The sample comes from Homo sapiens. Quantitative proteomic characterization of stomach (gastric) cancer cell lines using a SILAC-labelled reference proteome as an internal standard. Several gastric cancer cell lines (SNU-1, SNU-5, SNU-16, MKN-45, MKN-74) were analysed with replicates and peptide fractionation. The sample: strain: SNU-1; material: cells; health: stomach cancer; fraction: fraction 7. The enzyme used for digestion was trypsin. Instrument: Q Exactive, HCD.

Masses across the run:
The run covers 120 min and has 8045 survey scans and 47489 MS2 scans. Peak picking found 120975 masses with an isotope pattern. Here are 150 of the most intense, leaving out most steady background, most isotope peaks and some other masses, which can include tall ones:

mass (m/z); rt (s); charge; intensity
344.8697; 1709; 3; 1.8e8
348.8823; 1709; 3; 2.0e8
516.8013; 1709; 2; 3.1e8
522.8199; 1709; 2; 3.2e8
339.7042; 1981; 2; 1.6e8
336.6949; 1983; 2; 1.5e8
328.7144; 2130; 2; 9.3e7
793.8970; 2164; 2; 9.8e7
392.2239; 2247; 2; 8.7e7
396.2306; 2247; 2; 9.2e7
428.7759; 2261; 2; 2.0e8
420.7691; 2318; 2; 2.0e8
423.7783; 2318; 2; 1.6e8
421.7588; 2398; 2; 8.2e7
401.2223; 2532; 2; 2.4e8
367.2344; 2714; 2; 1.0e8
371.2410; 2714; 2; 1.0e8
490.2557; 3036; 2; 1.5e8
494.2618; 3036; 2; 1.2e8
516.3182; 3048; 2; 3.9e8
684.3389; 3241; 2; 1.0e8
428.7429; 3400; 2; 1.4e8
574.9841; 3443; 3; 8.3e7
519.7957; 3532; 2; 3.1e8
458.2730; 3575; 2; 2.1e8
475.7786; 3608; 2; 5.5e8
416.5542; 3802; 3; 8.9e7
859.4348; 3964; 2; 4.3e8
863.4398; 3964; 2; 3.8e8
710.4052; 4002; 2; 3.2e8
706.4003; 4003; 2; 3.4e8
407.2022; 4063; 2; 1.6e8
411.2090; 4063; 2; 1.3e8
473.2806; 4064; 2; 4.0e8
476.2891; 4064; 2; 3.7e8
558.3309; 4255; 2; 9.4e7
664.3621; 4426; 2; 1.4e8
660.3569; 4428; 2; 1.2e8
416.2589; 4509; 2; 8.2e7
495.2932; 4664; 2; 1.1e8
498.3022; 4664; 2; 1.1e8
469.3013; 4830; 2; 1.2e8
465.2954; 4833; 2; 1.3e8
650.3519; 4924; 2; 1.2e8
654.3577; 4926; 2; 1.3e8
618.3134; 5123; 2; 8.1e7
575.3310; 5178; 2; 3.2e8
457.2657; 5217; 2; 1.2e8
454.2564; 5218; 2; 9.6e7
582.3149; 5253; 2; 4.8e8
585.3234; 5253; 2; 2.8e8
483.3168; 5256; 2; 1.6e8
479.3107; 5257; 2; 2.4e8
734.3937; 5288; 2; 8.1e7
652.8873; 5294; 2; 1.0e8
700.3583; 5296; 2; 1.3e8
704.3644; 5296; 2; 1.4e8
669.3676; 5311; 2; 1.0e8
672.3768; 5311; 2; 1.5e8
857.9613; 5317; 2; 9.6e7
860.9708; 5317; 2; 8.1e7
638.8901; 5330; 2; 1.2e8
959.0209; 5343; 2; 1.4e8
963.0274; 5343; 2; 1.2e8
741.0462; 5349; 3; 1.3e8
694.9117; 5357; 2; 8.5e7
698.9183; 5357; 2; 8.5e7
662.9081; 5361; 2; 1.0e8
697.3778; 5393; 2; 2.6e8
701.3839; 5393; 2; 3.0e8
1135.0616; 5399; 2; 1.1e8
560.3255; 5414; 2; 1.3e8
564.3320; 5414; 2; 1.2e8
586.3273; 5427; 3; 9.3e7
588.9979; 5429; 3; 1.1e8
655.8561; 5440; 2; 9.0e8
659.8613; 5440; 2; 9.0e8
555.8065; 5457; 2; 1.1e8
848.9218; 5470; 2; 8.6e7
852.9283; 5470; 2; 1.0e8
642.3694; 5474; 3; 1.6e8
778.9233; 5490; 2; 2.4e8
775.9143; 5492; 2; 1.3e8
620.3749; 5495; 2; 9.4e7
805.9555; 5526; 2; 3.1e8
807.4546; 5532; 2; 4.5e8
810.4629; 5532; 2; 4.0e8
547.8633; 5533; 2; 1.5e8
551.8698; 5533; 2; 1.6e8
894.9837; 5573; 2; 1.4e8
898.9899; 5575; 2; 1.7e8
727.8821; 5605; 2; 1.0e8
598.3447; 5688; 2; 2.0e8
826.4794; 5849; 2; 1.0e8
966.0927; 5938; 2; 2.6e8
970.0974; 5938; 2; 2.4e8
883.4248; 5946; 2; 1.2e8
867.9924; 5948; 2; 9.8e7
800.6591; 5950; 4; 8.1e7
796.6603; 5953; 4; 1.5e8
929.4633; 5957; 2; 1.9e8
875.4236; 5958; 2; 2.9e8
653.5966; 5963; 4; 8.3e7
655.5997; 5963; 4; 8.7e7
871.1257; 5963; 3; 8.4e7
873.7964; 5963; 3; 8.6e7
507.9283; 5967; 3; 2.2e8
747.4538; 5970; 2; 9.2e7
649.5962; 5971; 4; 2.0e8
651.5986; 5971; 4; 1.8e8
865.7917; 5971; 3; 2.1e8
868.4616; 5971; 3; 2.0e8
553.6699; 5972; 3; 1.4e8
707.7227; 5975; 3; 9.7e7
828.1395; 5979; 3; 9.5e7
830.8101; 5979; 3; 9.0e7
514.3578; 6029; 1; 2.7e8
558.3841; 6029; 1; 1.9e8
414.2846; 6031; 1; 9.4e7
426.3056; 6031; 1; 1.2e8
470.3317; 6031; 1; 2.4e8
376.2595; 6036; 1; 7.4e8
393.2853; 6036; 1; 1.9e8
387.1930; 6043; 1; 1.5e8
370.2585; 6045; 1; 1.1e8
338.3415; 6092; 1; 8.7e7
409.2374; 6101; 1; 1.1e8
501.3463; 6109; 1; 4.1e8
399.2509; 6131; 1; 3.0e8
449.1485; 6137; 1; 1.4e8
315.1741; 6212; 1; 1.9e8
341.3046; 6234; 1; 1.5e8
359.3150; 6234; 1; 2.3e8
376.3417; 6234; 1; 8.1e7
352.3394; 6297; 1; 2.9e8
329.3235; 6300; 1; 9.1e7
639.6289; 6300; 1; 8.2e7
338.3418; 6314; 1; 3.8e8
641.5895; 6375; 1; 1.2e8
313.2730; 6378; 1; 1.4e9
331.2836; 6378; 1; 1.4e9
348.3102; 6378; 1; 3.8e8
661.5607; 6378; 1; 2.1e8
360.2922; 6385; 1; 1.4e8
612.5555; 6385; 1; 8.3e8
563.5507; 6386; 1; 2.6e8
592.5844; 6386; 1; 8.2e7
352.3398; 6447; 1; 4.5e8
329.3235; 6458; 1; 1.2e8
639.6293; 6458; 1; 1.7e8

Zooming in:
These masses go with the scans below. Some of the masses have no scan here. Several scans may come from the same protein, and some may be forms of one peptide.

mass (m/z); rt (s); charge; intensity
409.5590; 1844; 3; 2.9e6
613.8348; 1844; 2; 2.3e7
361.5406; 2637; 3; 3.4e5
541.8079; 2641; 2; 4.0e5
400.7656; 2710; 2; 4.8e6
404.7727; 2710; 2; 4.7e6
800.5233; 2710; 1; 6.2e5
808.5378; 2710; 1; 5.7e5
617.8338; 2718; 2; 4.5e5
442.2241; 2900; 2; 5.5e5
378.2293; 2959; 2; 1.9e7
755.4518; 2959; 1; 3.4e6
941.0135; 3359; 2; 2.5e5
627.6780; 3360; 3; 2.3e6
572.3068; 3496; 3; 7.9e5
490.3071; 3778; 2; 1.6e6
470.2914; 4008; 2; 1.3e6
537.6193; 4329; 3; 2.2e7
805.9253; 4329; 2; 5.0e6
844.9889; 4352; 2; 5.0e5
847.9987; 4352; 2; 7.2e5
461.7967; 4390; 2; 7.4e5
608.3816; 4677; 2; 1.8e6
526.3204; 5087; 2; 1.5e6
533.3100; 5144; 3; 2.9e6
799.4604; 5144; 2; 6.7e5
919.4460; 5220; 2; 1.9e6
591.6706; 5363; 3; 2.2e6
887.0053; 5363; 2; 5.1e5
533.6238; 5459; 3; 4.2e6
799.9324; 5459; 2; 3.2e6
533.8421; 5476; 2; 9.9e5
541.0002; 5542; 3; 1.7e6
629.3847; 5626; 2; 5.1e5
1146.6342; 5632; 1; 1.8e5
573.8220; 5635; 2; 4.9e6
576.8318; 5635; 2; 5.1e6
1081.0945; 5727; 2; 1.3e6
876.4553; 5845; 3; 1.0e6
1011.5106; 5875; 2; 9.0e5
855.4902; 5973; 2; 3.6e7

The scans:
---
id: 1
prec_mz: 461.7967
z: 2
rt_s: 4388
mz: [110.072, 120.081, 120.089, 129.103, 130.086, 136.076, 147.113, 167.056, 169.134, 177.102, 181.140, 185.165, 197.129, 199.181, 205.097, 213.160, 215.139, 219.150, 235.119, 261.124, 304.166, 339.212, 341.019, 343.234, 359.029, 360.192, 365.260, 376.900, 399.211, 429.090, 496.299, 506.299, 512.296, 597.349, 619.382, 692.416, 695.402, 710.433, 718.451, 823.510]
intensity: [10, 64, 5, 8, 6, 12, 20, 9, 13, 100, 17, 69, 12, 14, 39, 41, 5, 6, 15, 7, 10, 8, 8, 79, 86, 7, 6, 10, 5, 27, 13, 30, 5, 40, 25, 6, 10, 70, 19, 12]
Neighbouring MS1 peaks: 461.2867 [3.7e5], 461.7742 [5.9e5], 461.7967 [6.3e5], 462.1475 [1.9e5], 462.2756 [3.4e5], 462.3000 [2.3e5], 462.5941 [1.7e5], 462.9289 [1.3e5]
Labelled peaks:
181.140 y1
185.165 a2
213.160 b2
365.260 y3
496.299 y4
597.349 y5
692.416 y6-18
710.433 y6
823.510 y7
Proposed sequence: VLLTMIAR(+6.02) (0.99)
Source protein: Vesicle-trafficking protein SEC22b (SEC22B, O75396)

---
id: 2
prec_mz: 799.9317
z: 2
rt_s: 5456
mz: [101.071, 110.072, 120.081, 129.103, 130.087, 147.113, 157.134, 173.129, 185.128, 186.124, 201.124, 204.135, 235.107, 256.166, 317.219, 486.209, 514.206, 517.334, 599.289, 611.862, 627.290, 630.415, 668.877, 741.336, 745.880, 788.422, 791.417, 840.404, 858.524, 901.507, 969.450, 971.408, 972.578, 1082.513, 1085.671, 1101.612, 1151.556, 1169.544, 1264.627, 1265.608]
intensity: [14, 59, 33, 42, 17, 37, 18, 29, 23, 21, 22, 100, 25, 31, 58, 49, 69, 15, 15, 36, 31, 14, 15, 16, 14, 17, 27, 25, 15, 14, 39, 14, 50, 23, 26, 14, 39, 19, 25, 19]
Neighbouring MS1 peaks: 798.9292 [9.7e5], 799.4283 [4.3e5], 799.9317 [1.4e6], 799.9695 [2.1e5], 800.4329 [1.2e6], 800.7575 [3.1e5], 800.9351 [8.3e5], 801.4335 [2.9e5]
Labelled peaks:
110.072 immonium H
120.081 immonium F
129.103 y1-18
130.087 y1-17
147.113 y1
173.129 internal-LS-28
186.124 y2-18
201.124 internal-LS
204.135 y2
235.107 a2
317.219 y3
486.209 a4
514.206 b4
517.334 y5
611.862 y11^2
627.290 b5
630.415 y6
668.877 y12^2
741.336 b6
791.417 p-17^2
840.404 b7
858.524 y8
969.450 b8
972.578 y9
1082.513 b9
1085.671 y10
1151.556 b10-18
1169.544 b10
1264.627 b11-18
1265.608 b11-17
Proposed sequence: DFNHINVELSLLGK (0.99)
Source protein: Large ribosomal subunit protein uL6 (RPL9, P32969)

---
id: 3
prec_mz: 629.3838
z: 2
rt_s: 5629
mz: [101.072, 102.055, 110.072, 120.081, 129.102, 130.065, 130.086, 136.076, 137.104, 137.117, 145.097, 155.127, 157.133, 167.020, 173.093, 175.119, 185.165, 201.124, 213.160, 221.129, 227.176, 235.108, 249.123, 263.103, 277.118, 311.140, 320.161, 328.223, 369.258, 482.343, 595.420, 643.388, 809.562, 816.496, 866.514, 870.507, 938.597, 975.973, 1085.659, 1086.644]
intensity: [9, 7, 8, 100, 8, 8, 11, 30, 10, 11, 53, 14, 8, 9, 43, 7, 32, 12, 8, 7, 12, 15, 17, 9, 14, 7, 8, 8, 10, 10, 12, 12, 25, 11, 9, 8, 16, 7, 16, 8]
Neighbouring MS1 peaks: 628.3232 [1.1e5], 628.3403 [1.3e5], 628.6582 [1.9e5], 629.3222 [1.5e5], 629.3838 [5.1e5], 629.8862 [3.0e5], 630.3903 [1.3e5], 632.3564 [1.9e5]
Labelled peaks:
102.055 immonium E
120.081 immonium F
137.117 y1-18
145.097 a2
155.127 y1
173.093 b2
227.176 internal-II
249.123 internal-FE-28
277.118 internal-FE
320.161 b3
328.223 internal-TII
369.258 y3
482.343 y4
595.420 y5
809.562 y7
938.597 y8
1085.659 y9
Proposed sequence: TAFETIILLTK(+8.01) (0.99)
Source protein: GTP-binding protein 10 (GTPBP10, A4D1E9)

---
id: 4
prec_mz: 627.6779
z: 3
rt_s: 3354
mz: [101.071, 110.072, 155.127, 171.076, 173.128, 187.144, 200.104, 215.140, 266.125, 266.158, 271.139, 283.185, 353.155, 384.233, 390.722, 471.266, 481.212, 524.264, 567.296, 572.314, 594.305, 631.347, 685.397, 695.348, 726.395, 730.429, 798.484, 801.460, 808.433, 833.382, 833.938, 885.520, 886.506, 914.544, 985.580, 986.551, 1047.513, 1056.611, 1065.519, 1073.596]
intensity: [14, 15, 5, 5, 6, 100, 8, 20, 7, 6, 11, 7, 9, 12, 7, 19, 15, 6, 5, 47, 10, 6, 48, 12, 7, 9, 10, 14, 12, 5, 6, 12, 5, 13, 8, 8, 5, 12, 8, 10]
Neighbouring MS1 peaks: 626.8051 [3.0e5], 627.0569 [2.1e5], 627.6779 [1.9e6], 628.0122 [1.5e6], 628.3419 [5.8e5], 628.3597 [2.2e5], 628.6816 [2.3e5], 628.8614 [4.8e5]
Labelled peaks:
101.071 immonium Q
110.072 immonium H
155.127 y1
187.144 a2
215.140 b2
266.125 internal-QH
266.158 y2-17
283.185 y2
353.155 internal-SQH
384.233 y3
471.266 y4
572.314 y5
685.397 y6
695.348 b6
726.395 y13^2
798.484 y7
808.433 b7
833.938 y15^2
885.520 y8
1073.596 y10
Proposed sequence: TISQHQISTSIITSTQK(+8.01) (0.99)
Source protein: NADH-ubiquinone oxidoreductase chain 5 (MT-ND5, P03915)

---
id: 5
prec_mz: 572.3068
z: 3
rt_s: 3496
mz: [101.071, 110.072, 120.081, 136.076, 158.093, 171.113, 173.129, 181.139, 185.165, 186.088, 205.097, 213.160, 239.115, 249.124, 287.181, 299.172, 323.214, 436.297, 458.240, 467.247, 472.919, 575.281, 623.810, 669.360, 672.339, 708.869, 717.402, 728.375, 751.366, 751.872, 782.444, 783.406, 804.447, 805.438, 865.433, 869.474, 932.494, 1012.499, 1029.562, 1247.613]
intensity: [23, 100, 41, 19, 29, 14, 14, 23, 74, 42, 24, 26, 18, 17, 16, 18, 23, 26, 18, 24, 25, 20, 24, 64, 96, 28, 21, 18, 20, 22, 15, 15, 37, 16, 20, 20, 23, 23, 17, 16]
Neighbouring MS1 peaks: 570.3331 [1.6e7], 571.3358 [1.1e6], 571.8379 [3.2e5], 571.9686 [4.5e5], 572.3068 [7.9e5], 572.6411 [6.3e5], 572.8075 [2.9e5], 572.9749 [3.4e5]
Labelled peaks:
101.071 immonium Q
110.072 immonium H
120.081 immonium F
158.093 a2
181.139 y1
186.088 b2
239.115 internal-HT
249.124 internal-TF
287.181 y5^2
299.172 b3
323.214 y3
436.297 y4
458.240 y9-17^2
472.919 y13^3
708.869 y13^2
717.402 y7
783.406 b7
804.447 y8
932.494 y9
Proposed sequence: NAIHTFVQSGSHLAAR(+6.02) (0.99)
Source protein: Catalase (CAT, P04040)

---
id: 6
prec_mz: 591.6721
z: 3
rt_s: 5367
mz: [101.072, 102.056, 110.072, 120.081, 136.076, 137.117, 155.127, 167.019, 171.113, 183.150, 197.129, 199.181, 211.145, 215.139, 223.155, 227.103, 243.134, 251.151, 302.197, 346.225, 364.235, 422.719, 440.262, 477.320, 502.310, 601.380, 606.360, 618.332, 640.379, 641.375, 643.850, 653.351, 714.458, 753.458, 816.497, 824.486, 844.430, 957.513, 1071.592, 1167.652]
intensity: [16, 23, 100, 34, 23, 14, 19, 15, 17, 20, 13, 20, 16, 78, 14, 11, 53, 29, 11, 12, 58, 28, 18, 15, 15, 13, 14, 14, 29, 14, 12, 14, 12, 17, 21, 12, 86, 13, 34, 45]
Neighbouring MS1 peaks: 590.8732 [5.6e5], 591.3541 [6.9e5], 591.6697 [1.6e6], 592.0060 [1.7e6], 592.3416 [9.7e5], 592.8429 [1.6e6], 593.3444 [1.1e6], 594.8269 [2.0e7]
Labelled peaks:
101.072 immonium Q
102.056 immonium E
110.072 immonium H
120.081 immonium F
137.117 y1-18
155.127 y1
183.150 internal-PI-28
211.145 internal-PI
215.139 a2
223.155 internal-LH-28
227.103 internal-PE
243.134 b2
251.151 internal-LH
302.197 y2
364.235 internal-LLH
422.719 y7^2
606.360 b5
618.332 y5
643.850 y11-18^2
816.497 b7
844.430 y7
957.513 y8
1167.652 y10
Proposed sequence: LELLHPIIPEQSTFK(+8.01) (0.99)
Source protein: Protein SGT1 homolog (SUGT1, Q9Y2Z0)

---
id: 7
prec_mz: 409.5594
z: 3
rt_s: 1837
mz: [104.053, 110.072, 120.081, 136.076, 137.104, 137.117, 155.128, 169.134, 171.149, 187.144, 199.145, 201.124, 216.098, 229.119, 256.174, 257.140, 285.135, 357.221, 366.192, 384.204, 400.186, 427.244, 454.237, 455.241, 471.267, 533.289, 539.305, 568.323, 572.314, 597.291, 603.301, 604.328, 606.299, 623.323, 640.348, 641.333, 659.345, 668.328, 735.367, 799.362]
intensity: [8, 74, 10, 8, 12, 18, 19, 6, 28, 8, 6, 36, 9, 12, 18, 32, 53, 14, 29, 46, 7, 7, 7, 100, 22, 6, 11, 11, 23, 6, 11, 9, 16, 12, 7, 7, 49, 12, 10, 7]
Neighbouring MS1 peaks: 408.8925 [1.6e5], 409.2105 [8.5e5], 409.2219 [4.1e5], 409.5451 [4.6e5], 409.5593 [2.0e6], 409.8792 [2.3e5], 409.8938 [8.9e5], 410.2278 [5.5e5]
Labelled peaks:
110.072 immonium H
120.081 immonium F
137.117 y1-18
155.128 y1
201.124 internal-LS
216.098 internal-TN
256.174 y2
257.140 a2
285.135 b2
357.221 y3
366.192 b3-18
384.204 b3
427.244 a4
454.237 y4-17
455.241 b4
471.267 y4
568.323 b5
572.314 y5
641.333 y6-18
659.345 y6
Proposed sequence: HFVALSTNTTK(+8.01) (0.99)
Source protein: Glucose-6-phosphate isomerase (GPI, P06744)

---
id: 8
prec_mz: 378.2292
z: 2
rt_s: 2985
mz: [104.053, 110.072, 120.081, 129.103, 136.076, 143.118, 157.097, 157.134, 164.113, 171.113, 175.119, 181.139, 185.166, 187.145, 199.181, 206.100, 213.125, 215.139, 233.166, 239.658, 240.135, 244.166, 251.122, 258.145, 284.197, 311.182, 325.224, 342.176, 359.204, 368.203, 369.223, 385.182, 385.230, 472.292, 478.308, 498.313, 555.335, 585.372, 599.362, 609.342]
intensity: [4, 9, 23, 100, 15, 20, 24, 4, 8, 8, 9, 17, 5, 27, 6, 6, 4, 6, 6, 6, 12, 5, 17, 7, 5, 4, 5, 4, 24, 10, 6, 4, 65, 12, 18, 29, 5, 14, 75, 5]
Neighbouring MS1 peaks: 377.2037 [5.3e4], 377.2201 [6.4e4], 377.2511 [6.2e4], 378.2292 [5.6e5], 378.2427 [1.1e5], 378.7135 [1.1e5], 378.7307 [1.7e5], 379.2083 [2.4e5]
Labelled peaks:
120.081 immonium F
129.103 a2
143.118 internal-LG-28
157.097 b2
164.113 y1-17
171.113 internal-LG
181.139 y1
187.145 internal-TL-28
215.139 internal-TL
240.135 b3-18
258.145 b3
311.182 y2-17
368.203 y3-17
369.223 p-18^2
385.230 y3
498.313 y4
599.362 y5
Proposed sequence: GVTLGFR(+6.02) (0.95)
Source protein: Large ribosomal subunit protein uL6 (RPL9, P32969)

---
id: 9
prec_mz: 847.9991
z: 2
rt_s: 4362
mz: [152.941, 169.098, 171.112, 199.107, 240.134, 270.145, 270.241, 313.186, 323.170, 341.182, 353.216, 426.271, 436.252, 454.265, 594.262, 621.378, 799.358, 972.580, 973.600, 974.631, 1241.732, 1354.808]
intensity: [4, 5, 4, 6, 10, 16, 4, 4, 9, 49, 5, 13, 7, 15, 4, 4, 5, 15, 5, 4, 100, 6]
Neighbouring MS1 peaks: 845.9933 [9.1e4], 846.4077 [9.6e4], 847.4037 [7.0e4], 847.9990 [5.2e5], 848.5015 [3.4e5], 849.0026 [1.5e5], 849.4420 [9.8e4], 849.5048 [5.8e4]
Labelled peaks:
169.098 internal-PA
171.112 a2
199.107 b2
240.134 internal-PAA
270.145 b3
313.186 a4
323.170 b4-18
341.182 b4
353.216 internal-PAAI
426.271 a5
436.252 b5-18
454.265 b5
621.378 y12^2
972.580 y9
1241.732 y12
1354.808 y13
Proposed sequence: TPAAIPATPVAVSQPIR(+6.02) (0.90)
Source protein: Afadin (AFDN, P55196)

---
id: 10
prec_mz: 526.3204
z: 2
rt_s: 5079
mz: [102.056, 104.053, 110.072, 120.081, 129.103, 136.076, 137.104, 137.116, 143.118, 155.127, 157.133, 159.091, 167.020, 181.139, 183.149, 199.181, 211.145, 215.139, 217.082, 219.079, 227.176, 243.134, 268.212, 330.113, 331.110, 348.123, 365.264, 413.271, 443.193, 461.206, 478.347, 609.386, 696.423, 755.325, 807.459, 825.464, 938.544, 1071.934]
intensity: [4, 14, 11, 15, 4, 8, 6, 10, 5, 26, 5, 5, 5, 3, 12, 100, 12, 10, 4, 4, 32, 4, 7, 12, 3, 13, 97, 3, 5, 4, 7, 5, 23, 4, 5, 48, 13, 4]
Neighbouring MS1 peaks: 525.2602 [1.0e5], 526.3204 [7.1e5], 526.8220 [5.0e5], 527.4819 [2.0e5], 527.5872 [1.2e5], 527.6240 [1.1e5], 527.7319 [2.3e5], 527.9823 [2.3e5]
Labelled peaks:
102.056 immonium E
104.053 immonium M
137.116 y1-18
155.127 y1
183.149 internal-IP-28
199.181 a2
211.145 internal-IP
215.139 internal-LE-28
217.082 internal-ES
219.079 internal-SM
227.176 b2
243.134 internal-LE
268.212 y2
330.113 internal-ESM-18
348.123 internal-ESM
365.264 y3
461.206 internal-LESM
478.347 y4
609.386 y5
696.423 y6
807.459 y7-18
825.464 y7
938.544 y8
Proposed sequence: LLESMIPIK(+8.01) (0.99)
Source protein: Protein YIPF3 (YIPF3, Q9GZM5)

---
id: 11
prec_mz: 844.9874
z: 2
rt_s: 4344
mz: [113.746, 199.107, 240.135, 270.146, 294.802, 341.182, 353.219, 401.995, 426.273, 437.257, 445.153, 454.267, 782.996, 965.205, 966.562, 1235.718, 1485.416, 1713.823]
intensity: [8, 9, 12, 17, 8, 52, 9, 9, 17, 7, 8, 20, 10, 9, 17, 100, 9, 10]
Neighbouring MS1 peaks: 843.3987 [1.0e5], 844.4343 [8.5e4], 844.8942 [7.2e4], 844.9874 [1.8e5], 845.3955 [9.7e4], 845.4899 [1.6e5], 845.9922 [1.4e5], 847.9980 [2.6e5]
Relative to scan 9, the neutral mass is about 6.02 Da lighter. Shared peaks include that scan's b2, b3, b4 and b5. Shifted by that mass: scan 9's y9 to 966.562, y12 to 1235.718.
Labelled peaks:
199.107 b2
240.135 internal-PAA
270.146 b3
341.182 b4
353.219 internal-PAAI
426.273 a5
454.267 b5
966.562 y9
1235.718 y12
Proposed sequence: TPAAIPATPVAVSQPIR (0.90)
Source protein: Afadin (AFDN, P55196)

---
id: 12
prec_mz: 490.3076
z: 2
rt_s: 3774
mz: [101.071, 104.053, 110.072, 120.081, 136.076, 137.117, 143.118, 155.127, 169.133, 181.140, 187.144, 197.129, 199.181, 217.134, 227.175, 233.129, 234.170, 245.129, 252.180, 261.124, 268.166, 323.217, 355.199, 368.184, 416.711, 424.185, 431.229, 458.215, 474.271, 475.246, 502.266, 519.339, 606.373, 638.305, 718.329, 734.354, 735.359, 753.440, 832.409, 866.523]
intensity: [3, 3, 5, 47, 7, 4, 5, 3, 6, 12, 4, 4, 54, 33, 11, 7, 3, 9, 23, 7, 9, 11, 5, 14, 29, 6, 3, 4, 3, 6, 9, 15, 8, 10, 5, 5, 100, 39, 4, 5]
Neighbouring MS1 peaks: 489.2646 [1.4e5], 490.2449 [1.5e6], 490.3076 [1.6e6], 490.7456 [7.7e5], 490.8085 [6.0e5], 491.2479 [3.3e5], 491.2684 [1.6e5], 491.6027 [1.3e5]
Labelled peaks:
120.081 immonium F
137.117 y1-18
155.127 y1
169.133 internal-PV-28
197.129 internal-PV
199.181 a2
227.175 b2
234.170 y2-18
252.180 y2
268.166 internal-PVA
323.217 y3
355.199 internal-SPVA
431.229 internal-FSPV
519.339 y5
606.373 y6
753.440 y7
866.523 y8
Proposed sequence: IIFSPVAPK(+8.01) (0.99)
Source protein: UDP-N-acetylglucosamine--peptide N-acetylglucosaminyltransferase 110 kDa subunit (OGT, O15294)

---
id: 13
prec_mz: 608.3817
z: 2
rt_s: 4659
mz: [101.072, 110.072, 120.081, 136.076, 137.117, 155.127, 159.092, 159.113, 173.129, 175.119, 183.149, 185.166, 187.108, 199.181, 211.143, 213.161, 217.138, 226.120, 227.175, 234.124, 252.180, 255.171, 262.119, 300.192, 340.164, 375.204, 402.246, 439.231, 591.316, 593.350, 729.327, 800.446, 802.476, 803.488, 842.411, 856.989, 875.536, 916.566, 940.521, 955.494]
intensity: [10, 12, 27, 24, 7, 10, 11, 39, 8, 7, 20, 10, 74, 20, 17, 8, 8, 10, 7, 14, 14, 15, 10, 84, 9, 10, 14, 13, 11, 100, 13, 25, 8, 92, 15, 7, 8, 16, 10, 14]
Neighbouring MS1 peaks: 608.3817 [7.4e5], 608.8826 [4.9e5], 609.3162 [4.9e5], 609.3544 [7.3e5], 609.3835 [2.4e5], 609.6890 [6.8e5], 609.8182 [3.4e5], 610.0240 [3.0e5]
Labelled peaks:
101.072 immonium Q
137.117 y1-18
155.127 y1
159.113 a2
183.149 internal-LP-28
185.166 internal-VI-28
187.108 b2
199.181 internal-IL-28
211.143 internal-LP
213.161 internal-VI
226.120 internal-PQ
227.175 internal-IL
300.192 b3
340.164 internal-PQN
402.246 y7^2
439.231 internal-PQNV
593.350 y5
803.488 y7
916.566 y8
Proposed sequence: SVILPLPQNVK(+8.01) (0.99)
Source protein: Translation initiation factor eIF2 assembly protein (CDC123, O75794)

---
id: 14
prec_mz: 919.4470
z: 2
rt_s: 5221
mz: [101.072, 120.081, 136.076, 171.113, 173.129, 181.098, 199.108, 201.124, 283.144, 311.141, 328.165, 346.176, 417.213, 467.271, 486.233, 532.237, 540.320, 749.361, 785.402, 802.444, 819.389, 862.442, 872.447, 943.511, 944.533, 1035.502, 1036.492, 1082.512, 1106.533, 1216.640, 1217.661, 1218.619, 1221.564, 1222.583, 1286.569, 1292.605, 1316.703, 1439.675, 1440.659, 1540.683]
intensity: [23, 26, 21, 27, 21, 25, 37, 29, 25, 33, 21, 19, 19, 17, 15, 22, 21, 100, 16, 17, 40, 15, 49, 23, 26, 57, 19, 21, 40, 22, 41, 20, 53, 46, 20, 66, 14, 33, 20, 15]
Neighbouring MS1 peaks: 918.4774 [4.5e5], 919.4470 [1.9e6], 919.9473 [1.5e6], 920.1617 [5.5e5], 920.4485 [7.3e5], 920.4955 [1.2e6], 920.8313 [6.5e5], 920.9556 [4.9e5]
Labelled peaks:
120.081 immonium F
136.076 immonium Y
171.113 internal-PT-28
173.129 a2
181.098 internal-PT-18
199.108 internal-PT
201.124 b2
328.165 internal-PTF-18
346.176 internal-PTF
417.213 internal-PTFA
532.237 internal-PTFAD
540.320 y5
785.402 y7
819.389 y15^2
872.447 y8
1035.502 y9
1106.533 y10
1221.564 y11
1292.605 y12
1439.675 y13
Proposed sequence: ISPTFADAYSNMGNTLK(+8.01) (0.99)
Source protein: UDP-N-acetylglucosamine--peptide N-acetylglucosaminyltransferase 110 kDa subunit (OGT, O15294)

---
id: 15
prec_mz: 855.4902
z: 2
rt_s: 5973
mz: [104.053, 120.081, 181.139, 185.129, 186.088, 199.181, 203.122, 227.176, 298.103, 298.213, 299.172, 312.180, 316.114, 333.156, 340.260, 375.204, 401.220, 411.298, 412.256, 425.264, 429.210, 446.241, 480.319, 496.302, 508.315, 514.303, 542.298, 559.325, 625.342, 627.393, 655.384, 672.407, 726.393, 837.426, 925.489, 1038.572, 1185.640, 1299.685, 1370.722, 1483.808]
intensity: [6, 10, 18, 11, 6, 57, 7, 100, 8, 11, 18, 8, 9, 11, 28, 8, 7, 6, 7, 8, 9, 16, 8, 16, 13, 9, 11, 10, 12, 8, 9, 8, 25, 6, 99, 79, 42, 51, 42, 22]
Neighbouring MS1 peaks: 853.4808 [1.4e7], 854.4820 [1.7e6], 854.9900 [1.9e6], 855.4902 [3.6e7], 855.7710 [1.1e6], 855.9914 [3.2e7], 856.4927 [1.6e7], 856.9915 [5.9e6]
Labelled peaks:
104.053 immonium M
120.081 immonium F
181.139 y1
185.129 internal-LA
186.088 internal-AN
199.181 a2
227.176 b2
298.213 internal-LLA
299.172 internal-LAN
312.180 y2
333.156 internal-ANF
340.260 b3
375.204 internal-NFL
411.298 b4
412.256 internal-LLAN
425.264 y3
446.241 internal-LANF
496.302 y4
508.315 b5-17
625.342 y5
655.384 b6-17
672.407 b6
726.393 y6
837.426 y7-17
925.489 y8
1038.572 y9
1185.640 y10
1299.685 y11
1370.722 y12
1483.808 y13
Proposed sequence: ILLANFLAQTEALMR(+6.02) (0.99)
Source protein: Glucose-6-phosphate isomerase (GPI, P06744)

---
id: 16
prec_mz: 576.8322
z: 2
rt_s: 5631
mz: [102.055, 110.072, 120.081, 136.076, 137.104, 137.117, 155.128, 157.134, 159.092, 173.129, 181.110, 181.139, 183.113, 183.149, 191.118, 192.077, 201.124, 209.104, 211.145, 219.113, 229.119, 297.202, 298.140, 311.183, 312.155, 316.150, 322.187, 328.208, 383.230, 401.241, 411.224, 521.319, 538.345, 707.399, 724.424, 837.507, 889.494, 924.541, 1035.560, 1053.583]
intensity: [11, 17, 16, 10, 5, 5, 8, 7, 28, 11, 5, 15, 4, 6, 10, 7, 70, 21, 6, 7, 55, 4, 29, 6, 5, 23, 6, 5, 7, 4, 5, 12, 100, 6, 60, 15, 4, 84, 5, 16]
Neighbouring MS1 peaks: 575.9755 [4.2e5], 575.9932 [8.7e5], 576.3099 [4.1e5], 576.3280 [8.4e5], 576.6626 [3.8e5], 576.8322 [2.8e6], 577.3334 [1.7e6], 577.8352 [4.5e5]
Labelled peaks:
102.055 immonium E
120.081 immonium F
159.092 immonium W
181.139 y1
183.149 internal-PI-28
201.124 a2
211.145 internal-PI
229.119 b2
298.140 b3-18
311.183 y2-17
316.150 b3
328.208 y2
411.224 b4-18
521.319 y4-17
538.345 y4
707.399 y5-17
724.424 y5
837.507 y6
924.541 y7
1053.583 y8
Proposed sequence: VESLWPIFR(+6.02) (0.99)
Source protein: Protein BUD31 homolog (BUD31, P41223)

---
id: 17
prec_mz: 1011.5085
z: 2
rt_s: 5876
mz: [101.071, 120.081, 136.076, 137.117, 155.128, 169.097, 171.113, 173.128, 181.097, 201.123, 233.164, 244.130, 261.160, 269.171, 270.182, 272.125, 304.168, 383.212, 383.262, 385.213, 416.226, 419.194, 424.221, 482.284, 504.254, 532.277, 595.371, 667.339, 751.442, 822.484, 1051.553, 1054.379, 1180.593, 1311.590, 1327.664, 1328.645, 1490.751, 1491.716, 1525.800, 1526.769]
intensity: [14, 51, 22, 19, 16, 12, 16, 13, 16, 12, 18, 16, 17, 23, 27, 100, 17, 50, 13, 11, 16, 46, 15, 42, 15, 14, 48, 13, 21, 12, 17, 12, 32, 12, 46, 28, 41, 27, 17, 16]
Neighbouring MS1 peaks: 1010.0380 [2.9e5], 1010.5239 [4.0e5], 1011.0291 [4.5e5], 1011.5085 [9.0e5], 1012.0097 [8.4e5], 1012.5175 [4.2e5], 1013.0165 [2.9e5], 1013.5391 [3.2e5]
Labelled peaks:
120.081 immonium F
136.076 immonium Y
137.117 y1-18
155.128 y1
233.164 internal-FL-28
244.130 a3
261.160 internal-FL
269.171 y2
270.182 internal-GVI
272.125 b3
304.168 internal-GVF
383.212 y3
419.194 b4
424.221 internal-FLY
482.284 y4
532.277 b5
595.371 y5
751.442 y7
822.484 y8
1051.553 y10
1180.593 y11
1327.664 y12
1490.751 y13
Proposed sequence: DGVFLYFEDNAGVIVNNK(+8.01) (0.99)
Source protein: Large ribosomal subunit protein uL14 (RPL23, P62829)

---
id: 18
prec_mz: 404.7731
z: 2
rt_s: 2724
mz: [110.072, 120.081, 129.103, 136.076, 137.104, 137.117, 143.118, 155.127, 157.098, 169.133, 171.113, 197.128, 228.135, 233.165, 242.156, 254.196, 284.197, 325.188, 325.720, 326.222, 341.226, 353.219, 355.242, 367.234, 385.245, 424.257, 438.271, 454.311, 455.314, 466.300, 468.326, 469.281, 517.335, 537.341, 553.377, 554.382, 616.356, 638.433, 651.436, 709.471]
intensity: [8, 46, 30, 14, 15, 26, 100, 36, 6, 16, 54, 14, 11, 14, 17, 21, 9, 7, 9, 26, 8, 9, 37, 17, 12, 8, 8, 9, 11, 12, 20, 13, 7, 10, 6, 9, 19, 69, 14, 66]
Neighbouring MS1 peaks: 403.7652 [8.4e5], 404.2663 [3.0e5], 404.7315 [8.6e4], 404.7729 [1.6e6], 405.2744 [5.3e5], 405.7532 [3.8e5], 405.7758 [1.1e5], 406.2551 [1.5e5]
Labelled peaks:
137.117 y1-18
143.118 a2
155.127 y1
171.113 b2
228.135 b3
254.196 y2
284.197 internal-GIL
355.242 y3
385.245 internal-GILT
468.326 y4
537.341 b6-18
638.433 y6
709.471 y7
Proposed sequence: VAGILTVK(+8.01) (0.99)
Source protein: Aconitate hydratase, mitochondrial (ACO2, Q99798)

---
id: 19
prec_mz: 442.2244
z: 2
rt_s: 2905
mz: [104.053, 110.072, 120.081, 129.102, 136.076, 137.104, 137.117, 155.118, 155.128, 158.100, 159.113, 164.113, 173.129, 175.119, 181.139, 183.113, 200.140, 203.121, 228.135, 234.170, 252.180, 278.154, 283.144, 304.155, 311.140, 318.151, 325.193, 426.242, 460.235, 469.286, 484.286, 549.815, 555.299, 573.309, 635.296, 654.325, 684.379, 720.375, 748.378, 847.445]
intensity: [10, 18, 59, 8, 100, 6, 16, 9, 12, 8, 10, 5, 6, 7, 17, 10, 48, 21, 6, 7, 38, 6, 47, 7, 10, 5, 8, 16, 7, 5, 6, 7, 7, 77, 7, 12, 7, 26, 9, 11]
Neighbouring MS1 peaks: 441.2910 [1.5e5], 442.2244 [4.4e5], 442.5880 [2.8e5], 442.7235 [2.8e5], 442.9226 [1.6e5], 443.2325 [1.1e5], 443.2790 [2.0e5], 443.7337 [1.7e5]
Labelled peaks:
120.081 immonium F
136.076 immonium Y
164.113 y1-17
181.139 y1
278.154 y5-18^2
283.144 a2
311.140 b2
325.193 y3
426.242 y4
555.299 y5-18
573.309 y5
720.375 y6
Proposed sequence: YFFTGSR(+6.02) (0.99)
Source protein: Elongator complex protein 2 (ELP2, Q6IA86)

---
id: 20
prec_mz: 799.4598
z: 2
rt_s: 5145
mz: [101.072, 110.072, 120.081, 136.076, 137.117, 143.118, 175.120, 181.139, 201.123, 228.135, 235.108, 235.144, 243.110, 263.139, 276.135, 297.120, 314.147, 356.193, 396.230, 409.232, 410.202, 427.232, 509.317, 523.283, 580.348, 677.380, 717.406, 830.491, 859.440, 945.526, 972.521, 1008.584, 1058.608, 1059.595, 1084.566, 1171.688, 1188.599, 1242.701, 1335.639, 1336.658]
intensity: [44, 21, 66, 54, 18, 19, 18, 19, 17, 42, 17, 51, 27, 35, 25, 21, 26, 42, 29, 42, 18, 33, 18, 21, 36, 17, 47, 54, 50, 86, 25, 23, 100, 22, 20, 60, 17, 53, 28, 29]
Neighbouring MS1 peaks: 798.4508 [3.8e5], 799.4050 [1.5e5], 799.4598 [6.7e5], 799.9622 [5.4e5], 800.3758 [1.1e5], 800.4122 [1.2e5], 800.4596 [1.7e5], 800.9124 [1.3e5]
Labelled peaks:
101.072 immonium Q
110.072 immonium H
181.139 y1
228.135 b2
243.110 internal-NQ
314.147 internal-NQA
356.193 b3
396.230 y4
410.202 b4-17
427.232 b4
509.317 y5
523.283 b5-17
580.348 y6
677.380 y13-17^2
717.406 y7
830.491 y8
945.526 y9
1058.608 y10
1171.688 y11
1242.701 y12
Proposed sequence: LNQALLDLHALGSAR(+6.02) (0.99)
Source protein: Ferritin light chain (FTL, P02792)

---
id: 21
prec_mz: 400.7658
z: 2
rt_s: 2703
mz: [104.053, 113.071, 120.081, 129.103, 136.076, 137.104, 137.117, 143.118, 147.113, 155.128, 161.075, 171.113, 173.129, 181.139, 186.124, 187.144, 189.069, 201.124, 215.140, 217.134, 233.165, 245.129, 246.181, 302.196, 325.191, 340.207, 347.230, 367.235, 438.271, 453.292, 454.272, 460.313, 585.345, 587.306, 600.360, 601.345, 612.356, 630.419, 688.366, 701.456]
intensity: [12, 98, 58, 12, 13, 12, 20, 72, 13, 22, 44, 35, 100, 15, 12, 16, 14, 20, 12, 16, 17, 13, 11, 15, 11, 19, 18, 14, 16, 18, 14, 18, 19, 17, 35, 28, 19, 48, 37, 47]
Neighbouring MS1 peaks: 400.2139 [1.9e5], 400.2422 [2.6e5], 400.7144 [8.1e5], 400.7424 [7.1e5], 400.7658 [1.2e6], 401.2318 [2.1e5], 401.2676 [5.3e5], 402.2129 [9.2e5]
Against scan 18, the neutral mass is about 8.01 Da lighter. Recurring here: scan 18's b2. Shifted by that mass: scan 18's y1 to 147.113, y2 to 246.181, y3 to 347.230, y4 to 460.313, y6 to 630.419.
Labelled peaks:
129.103 y1-18
143.118 a2
147.113 y1
171.113 b2
246.181 y2
347.230 y3
460.313 y4
630.419 y6
701.456 y7
Proposed sequence: VAGILTVK (0.99)
Source protein: Aconitate hydratase, mitochondrial (ACO2, Q99798)

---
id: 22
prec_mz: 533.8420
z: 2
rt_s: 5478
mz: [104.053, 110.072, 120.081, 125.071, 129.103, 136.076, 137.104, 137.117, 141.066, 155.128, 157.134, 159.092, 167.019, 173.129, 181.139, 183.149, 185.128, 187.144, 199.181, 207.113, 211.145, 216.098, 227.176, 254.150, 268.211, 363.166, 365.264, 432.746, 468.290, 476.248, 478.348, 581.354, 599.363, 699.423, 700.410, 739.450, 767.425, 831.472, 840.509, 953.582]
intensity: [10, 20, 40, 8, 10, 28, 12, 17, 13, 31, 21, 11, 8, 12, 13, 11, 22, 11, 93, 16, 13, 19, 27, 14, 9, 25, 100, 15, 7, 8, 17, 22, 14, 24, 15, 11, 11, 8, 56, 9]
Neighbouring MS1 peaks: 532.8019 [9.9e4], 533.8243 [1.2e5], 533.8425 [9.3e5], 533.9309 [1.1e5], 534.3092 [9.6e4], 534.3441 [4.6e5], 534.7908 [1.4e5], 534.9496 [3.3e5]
Labelled peaks:
120.081 immonium F
137.117 y1-18
155.128 y1
183.149 internal-LP-28
199.181 a2
211.145 internal-LP
216.098 internal-TN
227.176 b2
268.211 y2
363.166 internal-TNF
365.264 y3
468.290 y8-18^2
476.248 internal-LTNF
478.348 y4
840.509 y7
953.582 y8
Proposed sequence: LLTNFLPLK(+8.01) (0.99)
Source protein: GTP-binding protein 10 (GTPBP10, A4D1E9)

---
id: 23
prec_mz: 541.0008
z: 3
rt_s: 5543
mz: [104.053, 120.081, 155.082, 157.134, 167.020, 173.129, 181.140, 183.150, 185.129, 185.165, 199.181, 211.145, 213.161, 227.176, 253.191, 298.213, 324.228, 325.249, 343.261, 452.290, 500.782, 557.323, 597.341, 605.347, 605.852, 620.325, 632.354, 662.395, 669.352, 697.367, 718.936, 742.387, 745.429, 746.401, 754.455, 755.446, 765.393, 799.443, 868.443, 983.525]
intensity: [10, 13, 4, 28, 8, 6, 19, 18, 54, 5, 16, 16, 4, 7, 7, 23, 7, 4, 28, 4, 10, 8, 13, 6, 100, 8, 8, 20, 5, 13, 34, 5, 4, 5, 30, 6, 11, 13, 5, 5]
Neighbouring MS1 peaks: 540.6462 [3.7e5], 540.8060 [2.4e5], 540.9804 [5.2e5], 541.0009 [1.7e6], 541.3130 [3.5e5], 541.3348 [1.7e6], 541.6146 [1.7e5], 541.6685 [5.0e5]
Labelled peaks:
157.134 a2
181.140 y1
183.150 internal-LP-28
185.129 b2
199.181 internal-LL-28
211.145 internal-LP
227.176 internal-LL
298.213 b3
324.228 internal-LLP
325.249 y2-18
343.261 y2
452.290 internal-PLLQ
500.782 y8^2
557.323 y9^2
597.341 y10-17^2
605.852 y10^2
662.395 y11^2
718.936 y12^2
742.387 y6-17
754.455 y13^2
983.525 y8-17
Proposed sequence: IALLPLLQAETDR(+6.02)R(+6.02) (0.99)
Source protein: NADH dehydrogenase [ubiquinone] 1 alpha subcomplex subunit 13 (NDUFA13, Q9P0J0)

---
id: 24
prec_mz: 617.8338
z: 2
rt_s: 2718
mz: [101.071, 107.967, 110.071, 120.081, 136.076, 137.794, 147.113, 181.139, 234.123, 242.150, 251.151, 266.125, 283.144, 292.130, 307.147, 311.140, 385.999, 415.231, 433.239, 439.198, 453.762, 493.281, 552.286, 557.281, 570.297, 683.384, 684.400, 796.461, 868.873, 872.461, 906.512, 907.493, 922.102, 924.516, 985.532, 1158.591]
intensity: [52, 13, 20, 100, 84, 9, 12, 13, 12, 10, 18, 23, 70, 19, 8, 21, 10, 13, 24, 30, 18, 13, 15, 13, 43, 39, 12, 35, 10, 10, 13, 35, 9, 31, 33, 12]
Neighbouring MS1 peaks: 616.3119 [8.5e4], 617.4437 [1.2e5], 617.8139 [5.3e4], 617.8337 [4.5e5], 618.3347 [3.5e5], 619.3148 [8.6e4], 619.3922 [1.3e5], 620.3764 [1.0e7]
Labelled peaks:
101.071 immonium Q
110.071 immonium H
120.081 immonium F
136.076 immonium Y
147.113 y1
242.150 internal-QL
251.151 internal-IH
266.125 internal-HQ
283.144 a2
292.130 internal-YQ
311.140 b2
415.231 y4-18
433.239 y4
439.198 b3
453.762 y8-18^2
552.286 b4
570.297 y5
683.384 y6
796.461 y7
906.512 y8-18
907.493 y8-17
924.516 y8
Proposed sequence: FYQLIHQGTK (0.99)
Source protein: Glucose-6-phosphate isomerase (GPI, P06744)

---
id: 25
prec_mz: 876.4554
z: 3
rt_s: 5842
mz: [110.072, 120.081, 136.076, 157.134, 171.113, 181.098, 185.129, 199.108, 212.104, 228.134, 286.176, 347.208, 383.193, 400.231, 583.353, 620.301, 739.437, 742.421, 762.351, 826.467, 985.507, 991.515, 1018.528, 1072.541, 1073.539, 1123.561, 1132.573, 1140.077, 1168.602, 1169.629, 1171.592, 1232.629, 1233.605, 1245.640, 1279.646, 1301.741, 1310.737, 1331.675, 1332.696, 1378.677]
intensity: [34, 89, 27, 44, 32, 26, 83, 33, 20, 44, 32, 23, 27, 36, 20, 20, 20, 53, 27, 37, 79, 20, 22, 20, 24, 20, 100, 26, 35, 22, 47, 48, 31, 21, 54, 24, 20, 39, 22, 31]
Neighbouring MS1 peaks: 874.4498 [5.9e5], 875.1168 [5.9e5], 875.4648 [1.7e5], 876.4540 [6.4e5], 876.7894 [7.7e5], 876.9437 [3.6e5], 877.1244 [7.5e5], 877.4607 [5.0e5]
Labelled peaks:
110.072 immonium H
136.076 immonium Y
157.134 a2
185.129 b2
286.176 b3
583.353 y5
739.437 y7
826.467 y8
1072.541 y20^2
1073.539 b21^2
1171.592 y22^2
1232.629 y12
1279.646 b12-17
1331.675 y13
1378.677 b13-17
Proposed sequence: LATPTYGDLNHLVSATM(+15.99)SGVTTSLR(+6.02) (0.90)
Source protein: Tubulin beta-3 chain (TUBB3, Q13509)

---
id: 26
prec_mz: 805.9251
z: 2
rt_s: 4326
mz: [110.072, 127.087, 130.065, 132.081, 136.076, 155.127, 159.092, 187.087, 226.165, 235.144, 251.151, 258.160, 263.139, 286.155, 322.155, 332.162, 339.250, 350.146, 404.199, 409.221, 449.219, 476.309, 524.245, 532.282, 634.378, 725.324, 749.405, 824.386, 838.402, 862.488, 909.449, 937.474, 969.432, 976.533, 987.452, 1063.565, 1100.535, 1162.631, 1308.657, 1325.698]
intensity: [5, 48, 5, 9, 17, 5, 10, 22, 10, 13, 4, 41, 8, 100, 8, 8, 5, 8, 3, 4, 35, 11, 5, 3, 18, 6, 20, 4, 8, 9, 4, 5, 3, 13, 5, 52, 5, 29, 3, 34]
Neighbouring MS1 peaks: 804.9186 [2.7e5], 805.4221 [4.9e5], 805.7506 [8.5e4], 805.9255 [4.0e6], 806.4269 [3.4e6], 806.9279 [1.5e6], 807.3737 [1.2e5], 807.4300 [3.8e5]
Labelled peaks:
110.072 immonium H
136.076 immonium Y
155.127 y1
159.092 immonium W
226.165 y2
235.144 internal-YV-28
251.151 internal-HI
258.160 a2
263.139 internal-YV
286.155 b2
339.250 y3
409.221 internal-GTHI
449.219 b3
476.309 y4
532.282 y10^2
634.378 y6
749.405 y7
862.488 y8
976.533 y9
1063.565 y10
1162.631 y11
1325.698 y12
Proposed sequence: VWYVSNIDGTHIAK(+8.01) (0.99)
Source protein: Glucose-6-phosphate isomerase (GPI, P06744)

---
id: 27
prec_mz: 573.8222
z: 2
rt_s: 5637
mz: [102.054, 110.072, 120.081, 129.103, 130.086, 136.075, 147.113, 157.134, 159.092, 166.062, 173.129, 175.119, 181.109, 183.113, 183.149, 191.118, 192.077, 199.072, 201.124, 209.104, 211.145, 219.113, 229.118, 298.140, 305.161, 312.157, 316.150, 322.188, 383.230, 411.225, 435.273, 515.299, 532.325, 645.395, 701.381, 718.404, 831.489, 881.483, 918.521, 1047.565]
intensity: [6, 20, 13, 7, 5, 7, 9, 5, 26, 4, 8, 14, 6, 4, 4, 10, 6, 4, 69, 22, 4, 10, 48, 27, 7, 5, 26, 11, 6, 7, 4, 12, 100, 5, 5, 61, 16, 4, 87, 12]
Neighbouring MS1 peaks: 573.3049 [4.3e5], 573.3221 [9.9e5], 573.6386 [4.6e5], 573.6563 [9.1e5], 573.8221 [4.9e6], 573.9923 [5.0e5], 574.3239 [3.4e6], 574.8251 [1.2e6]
Compared with scan 16, this peptide measures about 6.02 Da lighter. Shared peaks include that scan's b2 and b3. Moved by the same mass: that scan's y1 to 175.119, y2 to 322.188, y4 to 532.325, y5 to 718.404, y6 to 831.489.
Labelled peaks:
102.054 immonium E
120.081 immonium F
159.092 immonium W
175.119 y1
183.149 internal-PI-28
201.124 a2
211.145 internal-PI
229.118 b2
298.140 b3-18
305.161 y2-17
316.150 b3
322.188 y2
411.225 b4-18
435.273 y3
515.299 y4-17
532.325 y4
701.381 y5-17
718.404 y5
831.489 y6
918.521 y7
1047.565 y8
Proposed sequence: VESLWPIFR (0.99)
Source protein: Protein BUD31 homolog (BUD31, P41223)

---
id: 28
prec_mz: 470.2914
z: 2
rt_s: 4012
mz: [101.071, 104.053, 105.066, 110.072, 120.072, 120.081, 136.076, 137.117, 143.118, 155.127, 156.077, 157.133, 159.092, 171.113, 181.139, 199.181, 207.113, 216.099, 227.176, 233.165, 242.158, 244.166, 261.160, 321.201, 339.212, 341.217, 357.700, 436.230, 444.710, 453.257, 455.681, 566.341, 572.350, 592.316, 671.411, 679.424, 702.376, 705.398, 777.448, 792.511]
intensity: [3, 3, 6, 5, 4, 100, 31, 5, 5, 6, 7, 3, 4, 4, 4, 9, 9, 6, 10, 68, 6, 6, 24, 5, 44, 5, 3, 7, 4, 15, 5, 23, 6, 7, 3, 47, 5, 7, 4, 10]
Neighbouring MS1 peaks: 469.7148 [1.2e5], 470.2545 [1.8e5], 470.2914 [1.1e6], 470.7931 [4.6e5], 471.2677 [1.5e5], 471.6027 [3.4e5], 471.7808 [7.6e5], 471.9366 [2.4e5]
Labelled peaks:
120.081 immonium F
137.117 y1-18
155.127 y1
199.181 internal-LI-28
227.176 internal-LI
233.165 a2
242.158 y2
261.160 b2
321.201 y3-18
339.212 y3
341.217 internal-ILN
436.230 y4-17
453.257 y4
566.341 y5
679.424 y6
792.511 y7
Proposed sequence: FLILNPSK(+8.01) (0.99)
Source protein: Serine/threonine-protein kinase MARK2 (MARK2, Q7KZI7)

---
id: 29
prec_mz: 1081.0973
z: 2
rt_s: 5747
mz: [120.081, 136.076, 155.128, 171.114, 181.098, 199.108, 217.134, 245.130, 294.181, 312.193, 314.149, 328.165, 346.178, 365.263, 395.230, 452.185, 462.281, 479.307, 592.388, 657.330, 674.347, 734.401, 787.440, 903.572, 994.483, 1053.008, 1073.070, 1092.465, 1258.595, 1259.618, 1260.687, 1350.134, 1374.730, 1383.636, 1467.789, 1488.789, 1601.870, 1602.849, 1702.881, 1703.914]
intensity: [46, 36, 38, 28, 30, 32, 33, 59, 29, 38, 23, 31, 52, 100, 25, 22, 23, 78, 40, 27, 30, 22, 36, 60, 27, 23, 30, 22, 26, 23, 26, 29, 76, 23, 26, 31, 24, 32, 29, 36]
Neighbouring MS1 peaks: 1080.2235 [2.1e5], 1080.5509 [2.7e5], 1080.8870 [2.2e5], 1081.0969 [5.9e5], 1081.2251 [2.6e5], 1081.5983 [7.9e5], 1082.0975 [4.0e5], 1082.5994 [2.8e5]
Labelled peaks:
120.081 immonium F
155.128 y1
171.114 internal-PT-28
181.098 internal-PT-18
199.108 internal-PT
217.134 a2
245.130 b2
294.181 internal-PTL-18
312.193 internal-PTL
328.165 b3-18
346.178 b3
365.263 y3
462.281 y4-17
479.307 y4
592.388 y5
657.330 b6-17
674.347 b6
787.440 b7
903.572 y8
1258.595 b11
1260.687 y11
1374.730 y12
1601.870 y14
Proposed sequence: FPTLTNINENNPTLLNPIK(+8.01) (0.99)
Source protein: NADH-ubiquinone oxidoreductase chain 5 (MT-ND5, P03915)

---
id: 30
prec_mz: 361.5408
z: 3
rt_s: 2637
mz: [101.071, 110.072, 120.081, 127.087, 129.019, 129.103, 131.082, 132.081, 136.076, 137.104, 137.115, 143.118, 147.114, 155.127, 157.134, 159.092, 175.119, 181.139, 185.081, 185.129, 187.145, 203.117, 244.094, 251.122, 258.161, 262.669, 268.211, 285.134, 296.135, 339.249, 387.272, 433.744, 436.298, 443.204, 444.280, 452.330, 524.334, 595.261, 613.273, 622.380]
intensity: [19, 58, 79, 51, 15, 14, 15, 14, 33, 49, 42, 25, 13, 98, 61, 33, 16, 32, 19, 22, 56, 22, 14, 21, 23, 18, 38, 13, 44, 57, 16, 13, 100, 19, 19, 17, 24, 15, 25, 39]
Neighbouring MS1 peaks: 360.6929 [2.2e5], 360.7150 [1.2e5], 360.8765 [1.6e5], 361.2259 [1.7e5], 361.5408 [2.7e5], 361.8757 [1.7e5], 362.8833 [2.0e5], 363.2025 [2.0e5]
Labelled peaks:
110.072 immonium H
120.081 immonium F
131.082 a2
137.115 y1-18
155.127 y1
268.211 y2
296.135 b3
339.249 y3
443.204 b4
452.330 y4
613.273 b6-18
Proposed sequence: SAHFSTLAIK(+8.01) (0.99)
Source protein: UDP-N-acetylglucosamine--peptide N-acetylglucosaminyltransferase 110 kDa subunit (OGT, O15294)

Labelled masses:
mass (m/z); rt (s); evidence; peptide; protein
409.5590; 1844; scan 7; HFVALSTNTTK(+8.01); GPI
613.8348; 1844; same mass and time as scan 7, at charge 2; HFVALSTNTTK(+8.01); GPI
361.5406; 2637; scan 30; SAHFSTLAIK(+8.01); OGT
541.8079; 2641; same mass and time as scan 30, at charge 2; SAHFSTLAIK(+8.01); OGT
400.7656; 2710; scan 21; VAGILTVK; ACO2
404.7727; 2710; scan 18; VAGILTVK(+8.01); ACO2
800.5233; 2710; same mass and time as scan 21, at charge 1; VAGILTVK; ACO2
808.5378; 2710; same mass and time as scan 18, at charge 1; VAGILTVK(+8.01); ACO2
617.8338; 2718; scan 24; FYQLIHQGTK; GPI
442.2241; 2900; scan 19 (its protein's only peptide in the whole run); YFFTGSR(+6.02); ELP2 (rests on one peptide)
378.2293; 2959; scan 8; GVTLGFR(+6.02); RPL9
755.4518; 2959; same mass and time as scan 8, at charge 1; GVTLGFR(+6.02); RPL9
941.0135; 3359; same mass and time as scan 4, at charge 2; TISQHQISTSIITSTQK(+8.01); MT-ND5
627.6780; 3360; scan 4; TISQHQISTSIITSTQK(+8.01); MT-ND5
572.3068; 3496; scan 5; NAIHTFVQSGSHLAAR(+6.02); CAT
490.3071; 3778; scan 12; IIFSPVAPK(+8.01); OGT
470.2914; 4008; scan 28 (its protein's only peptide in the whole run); FLILNPSK(+8.01); MARK2 (rests on one peptide)
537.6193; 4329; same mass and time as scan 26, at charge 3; VWYVSNIDGTHIAK(+8.01); GPI
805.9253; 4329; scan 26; VWYVSNIDGTHIAK(+8.01); GPI
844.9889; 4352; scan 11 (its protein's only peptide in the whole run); TPAAIPATPVAVSQPIR; AFDN (rests on one peptide)
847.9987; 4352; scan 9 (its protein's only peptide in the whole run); TPAAIPATPVAVSQPIR(+6.02); AFDN (rests on one peptide)
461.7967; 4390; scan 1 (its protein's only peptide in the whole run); VLLTMIAR(+6.02); SEC22B (rests on one peptide)
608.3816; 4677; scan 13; SVILPLPQNVK(+8.01); CDC123
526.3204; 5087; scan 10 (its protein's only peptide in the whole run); LLESMIPIK(+8.01); YIPF3 (rests on one peptide)
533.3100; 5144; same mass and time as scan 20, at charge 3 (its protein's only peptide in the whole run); LNQALLDLHALGSAR(+6.02); FTL (rests on one peptide)
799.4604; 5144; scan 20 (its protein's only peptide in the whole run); LNQALLDLHALGSAR(+6.02); FTL (rests on one peptide)
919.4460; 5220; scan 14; ISPTFADAYSNMGNTLK(+8.01); OGT
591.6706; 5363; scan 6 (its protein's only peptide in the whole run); LELLHPIIPEQSTFK(+8.01); SUGT1 (rests on one peptide)
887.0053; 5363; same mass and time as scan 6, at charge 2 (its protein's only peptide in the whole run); LELLHPIIPEQSTFK(+8.01); SUGT1 (rests on one peptide)
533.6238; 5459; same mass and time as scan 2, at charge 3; DFNHINVELSLLGK; RPL9
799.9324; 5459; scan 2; DFNHINVELSLLGK; RPL9
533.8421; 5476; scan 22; LLTNFLPLK(+8.01); GTPBP10
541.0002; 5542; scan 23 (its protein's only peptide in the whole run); IALLPLLQAETDR(+6.02)R(+6.02); NDUFA13 (rests on one peptide)
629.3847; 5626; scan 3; TAFETIILLTK(+8.01); GTPBP10
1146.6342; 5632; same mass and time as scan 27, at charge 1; VESLWPIFR; BUD31
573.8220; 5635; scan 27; VESLWPIFR; BUD31
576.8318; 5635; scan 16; VESLWPIFR(+6.02); BUD31
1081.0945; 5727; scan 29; FPTLTNINENNPTLLNPIK(+8.01); MT-ND5
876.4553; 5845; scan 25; LATPTYGDLNHLVSATM(+15.99)SGVTTSLR(+6.02); TUBB3
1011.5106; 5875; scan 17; DGVFLYFEDNAGVIVNNK(+8.01); RPL23
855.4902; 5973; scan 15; ILLANFLAQTEALMR(+6.02); GPI

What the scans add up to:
- Scans 2 and 8: 2 peptides of Large ribosomal subunit protein uL6 (RPL9, P32969). These scans cover residues 37-50 and 83-89 of its 192 residues.
- Scans 3 and 22: 2 peptides of GTP-binding protein 10 (GTPBP10, A4D1E9). These scans cover residues 127-135 and 249-259 of its 387 residues.
- Scans 4 and 29: 2 peptides of NADH-ubiquinone oxidoreductase chain 5 (MT-ND5, P03915). These scans cover residues 437-455 and 565-581 of its 603 residues.
- Scans 7, 15, 24 and 26: 4 peptides of Glucose-6-phosphate isomerase (GPI, P06744). These scans cover residues 181-194, 242-252, 391-400 and 424-438 of its 558 residues.
- Scans 12, 14 and 30: 3 peptides of UDP-N-acetylglucosamine--peptide N-acetylglucosaminyltransferase 110 kDa subunit (OGT, O15294). These scans cover residues 74-83, 390-406 and 900-908 of its 1046 residues.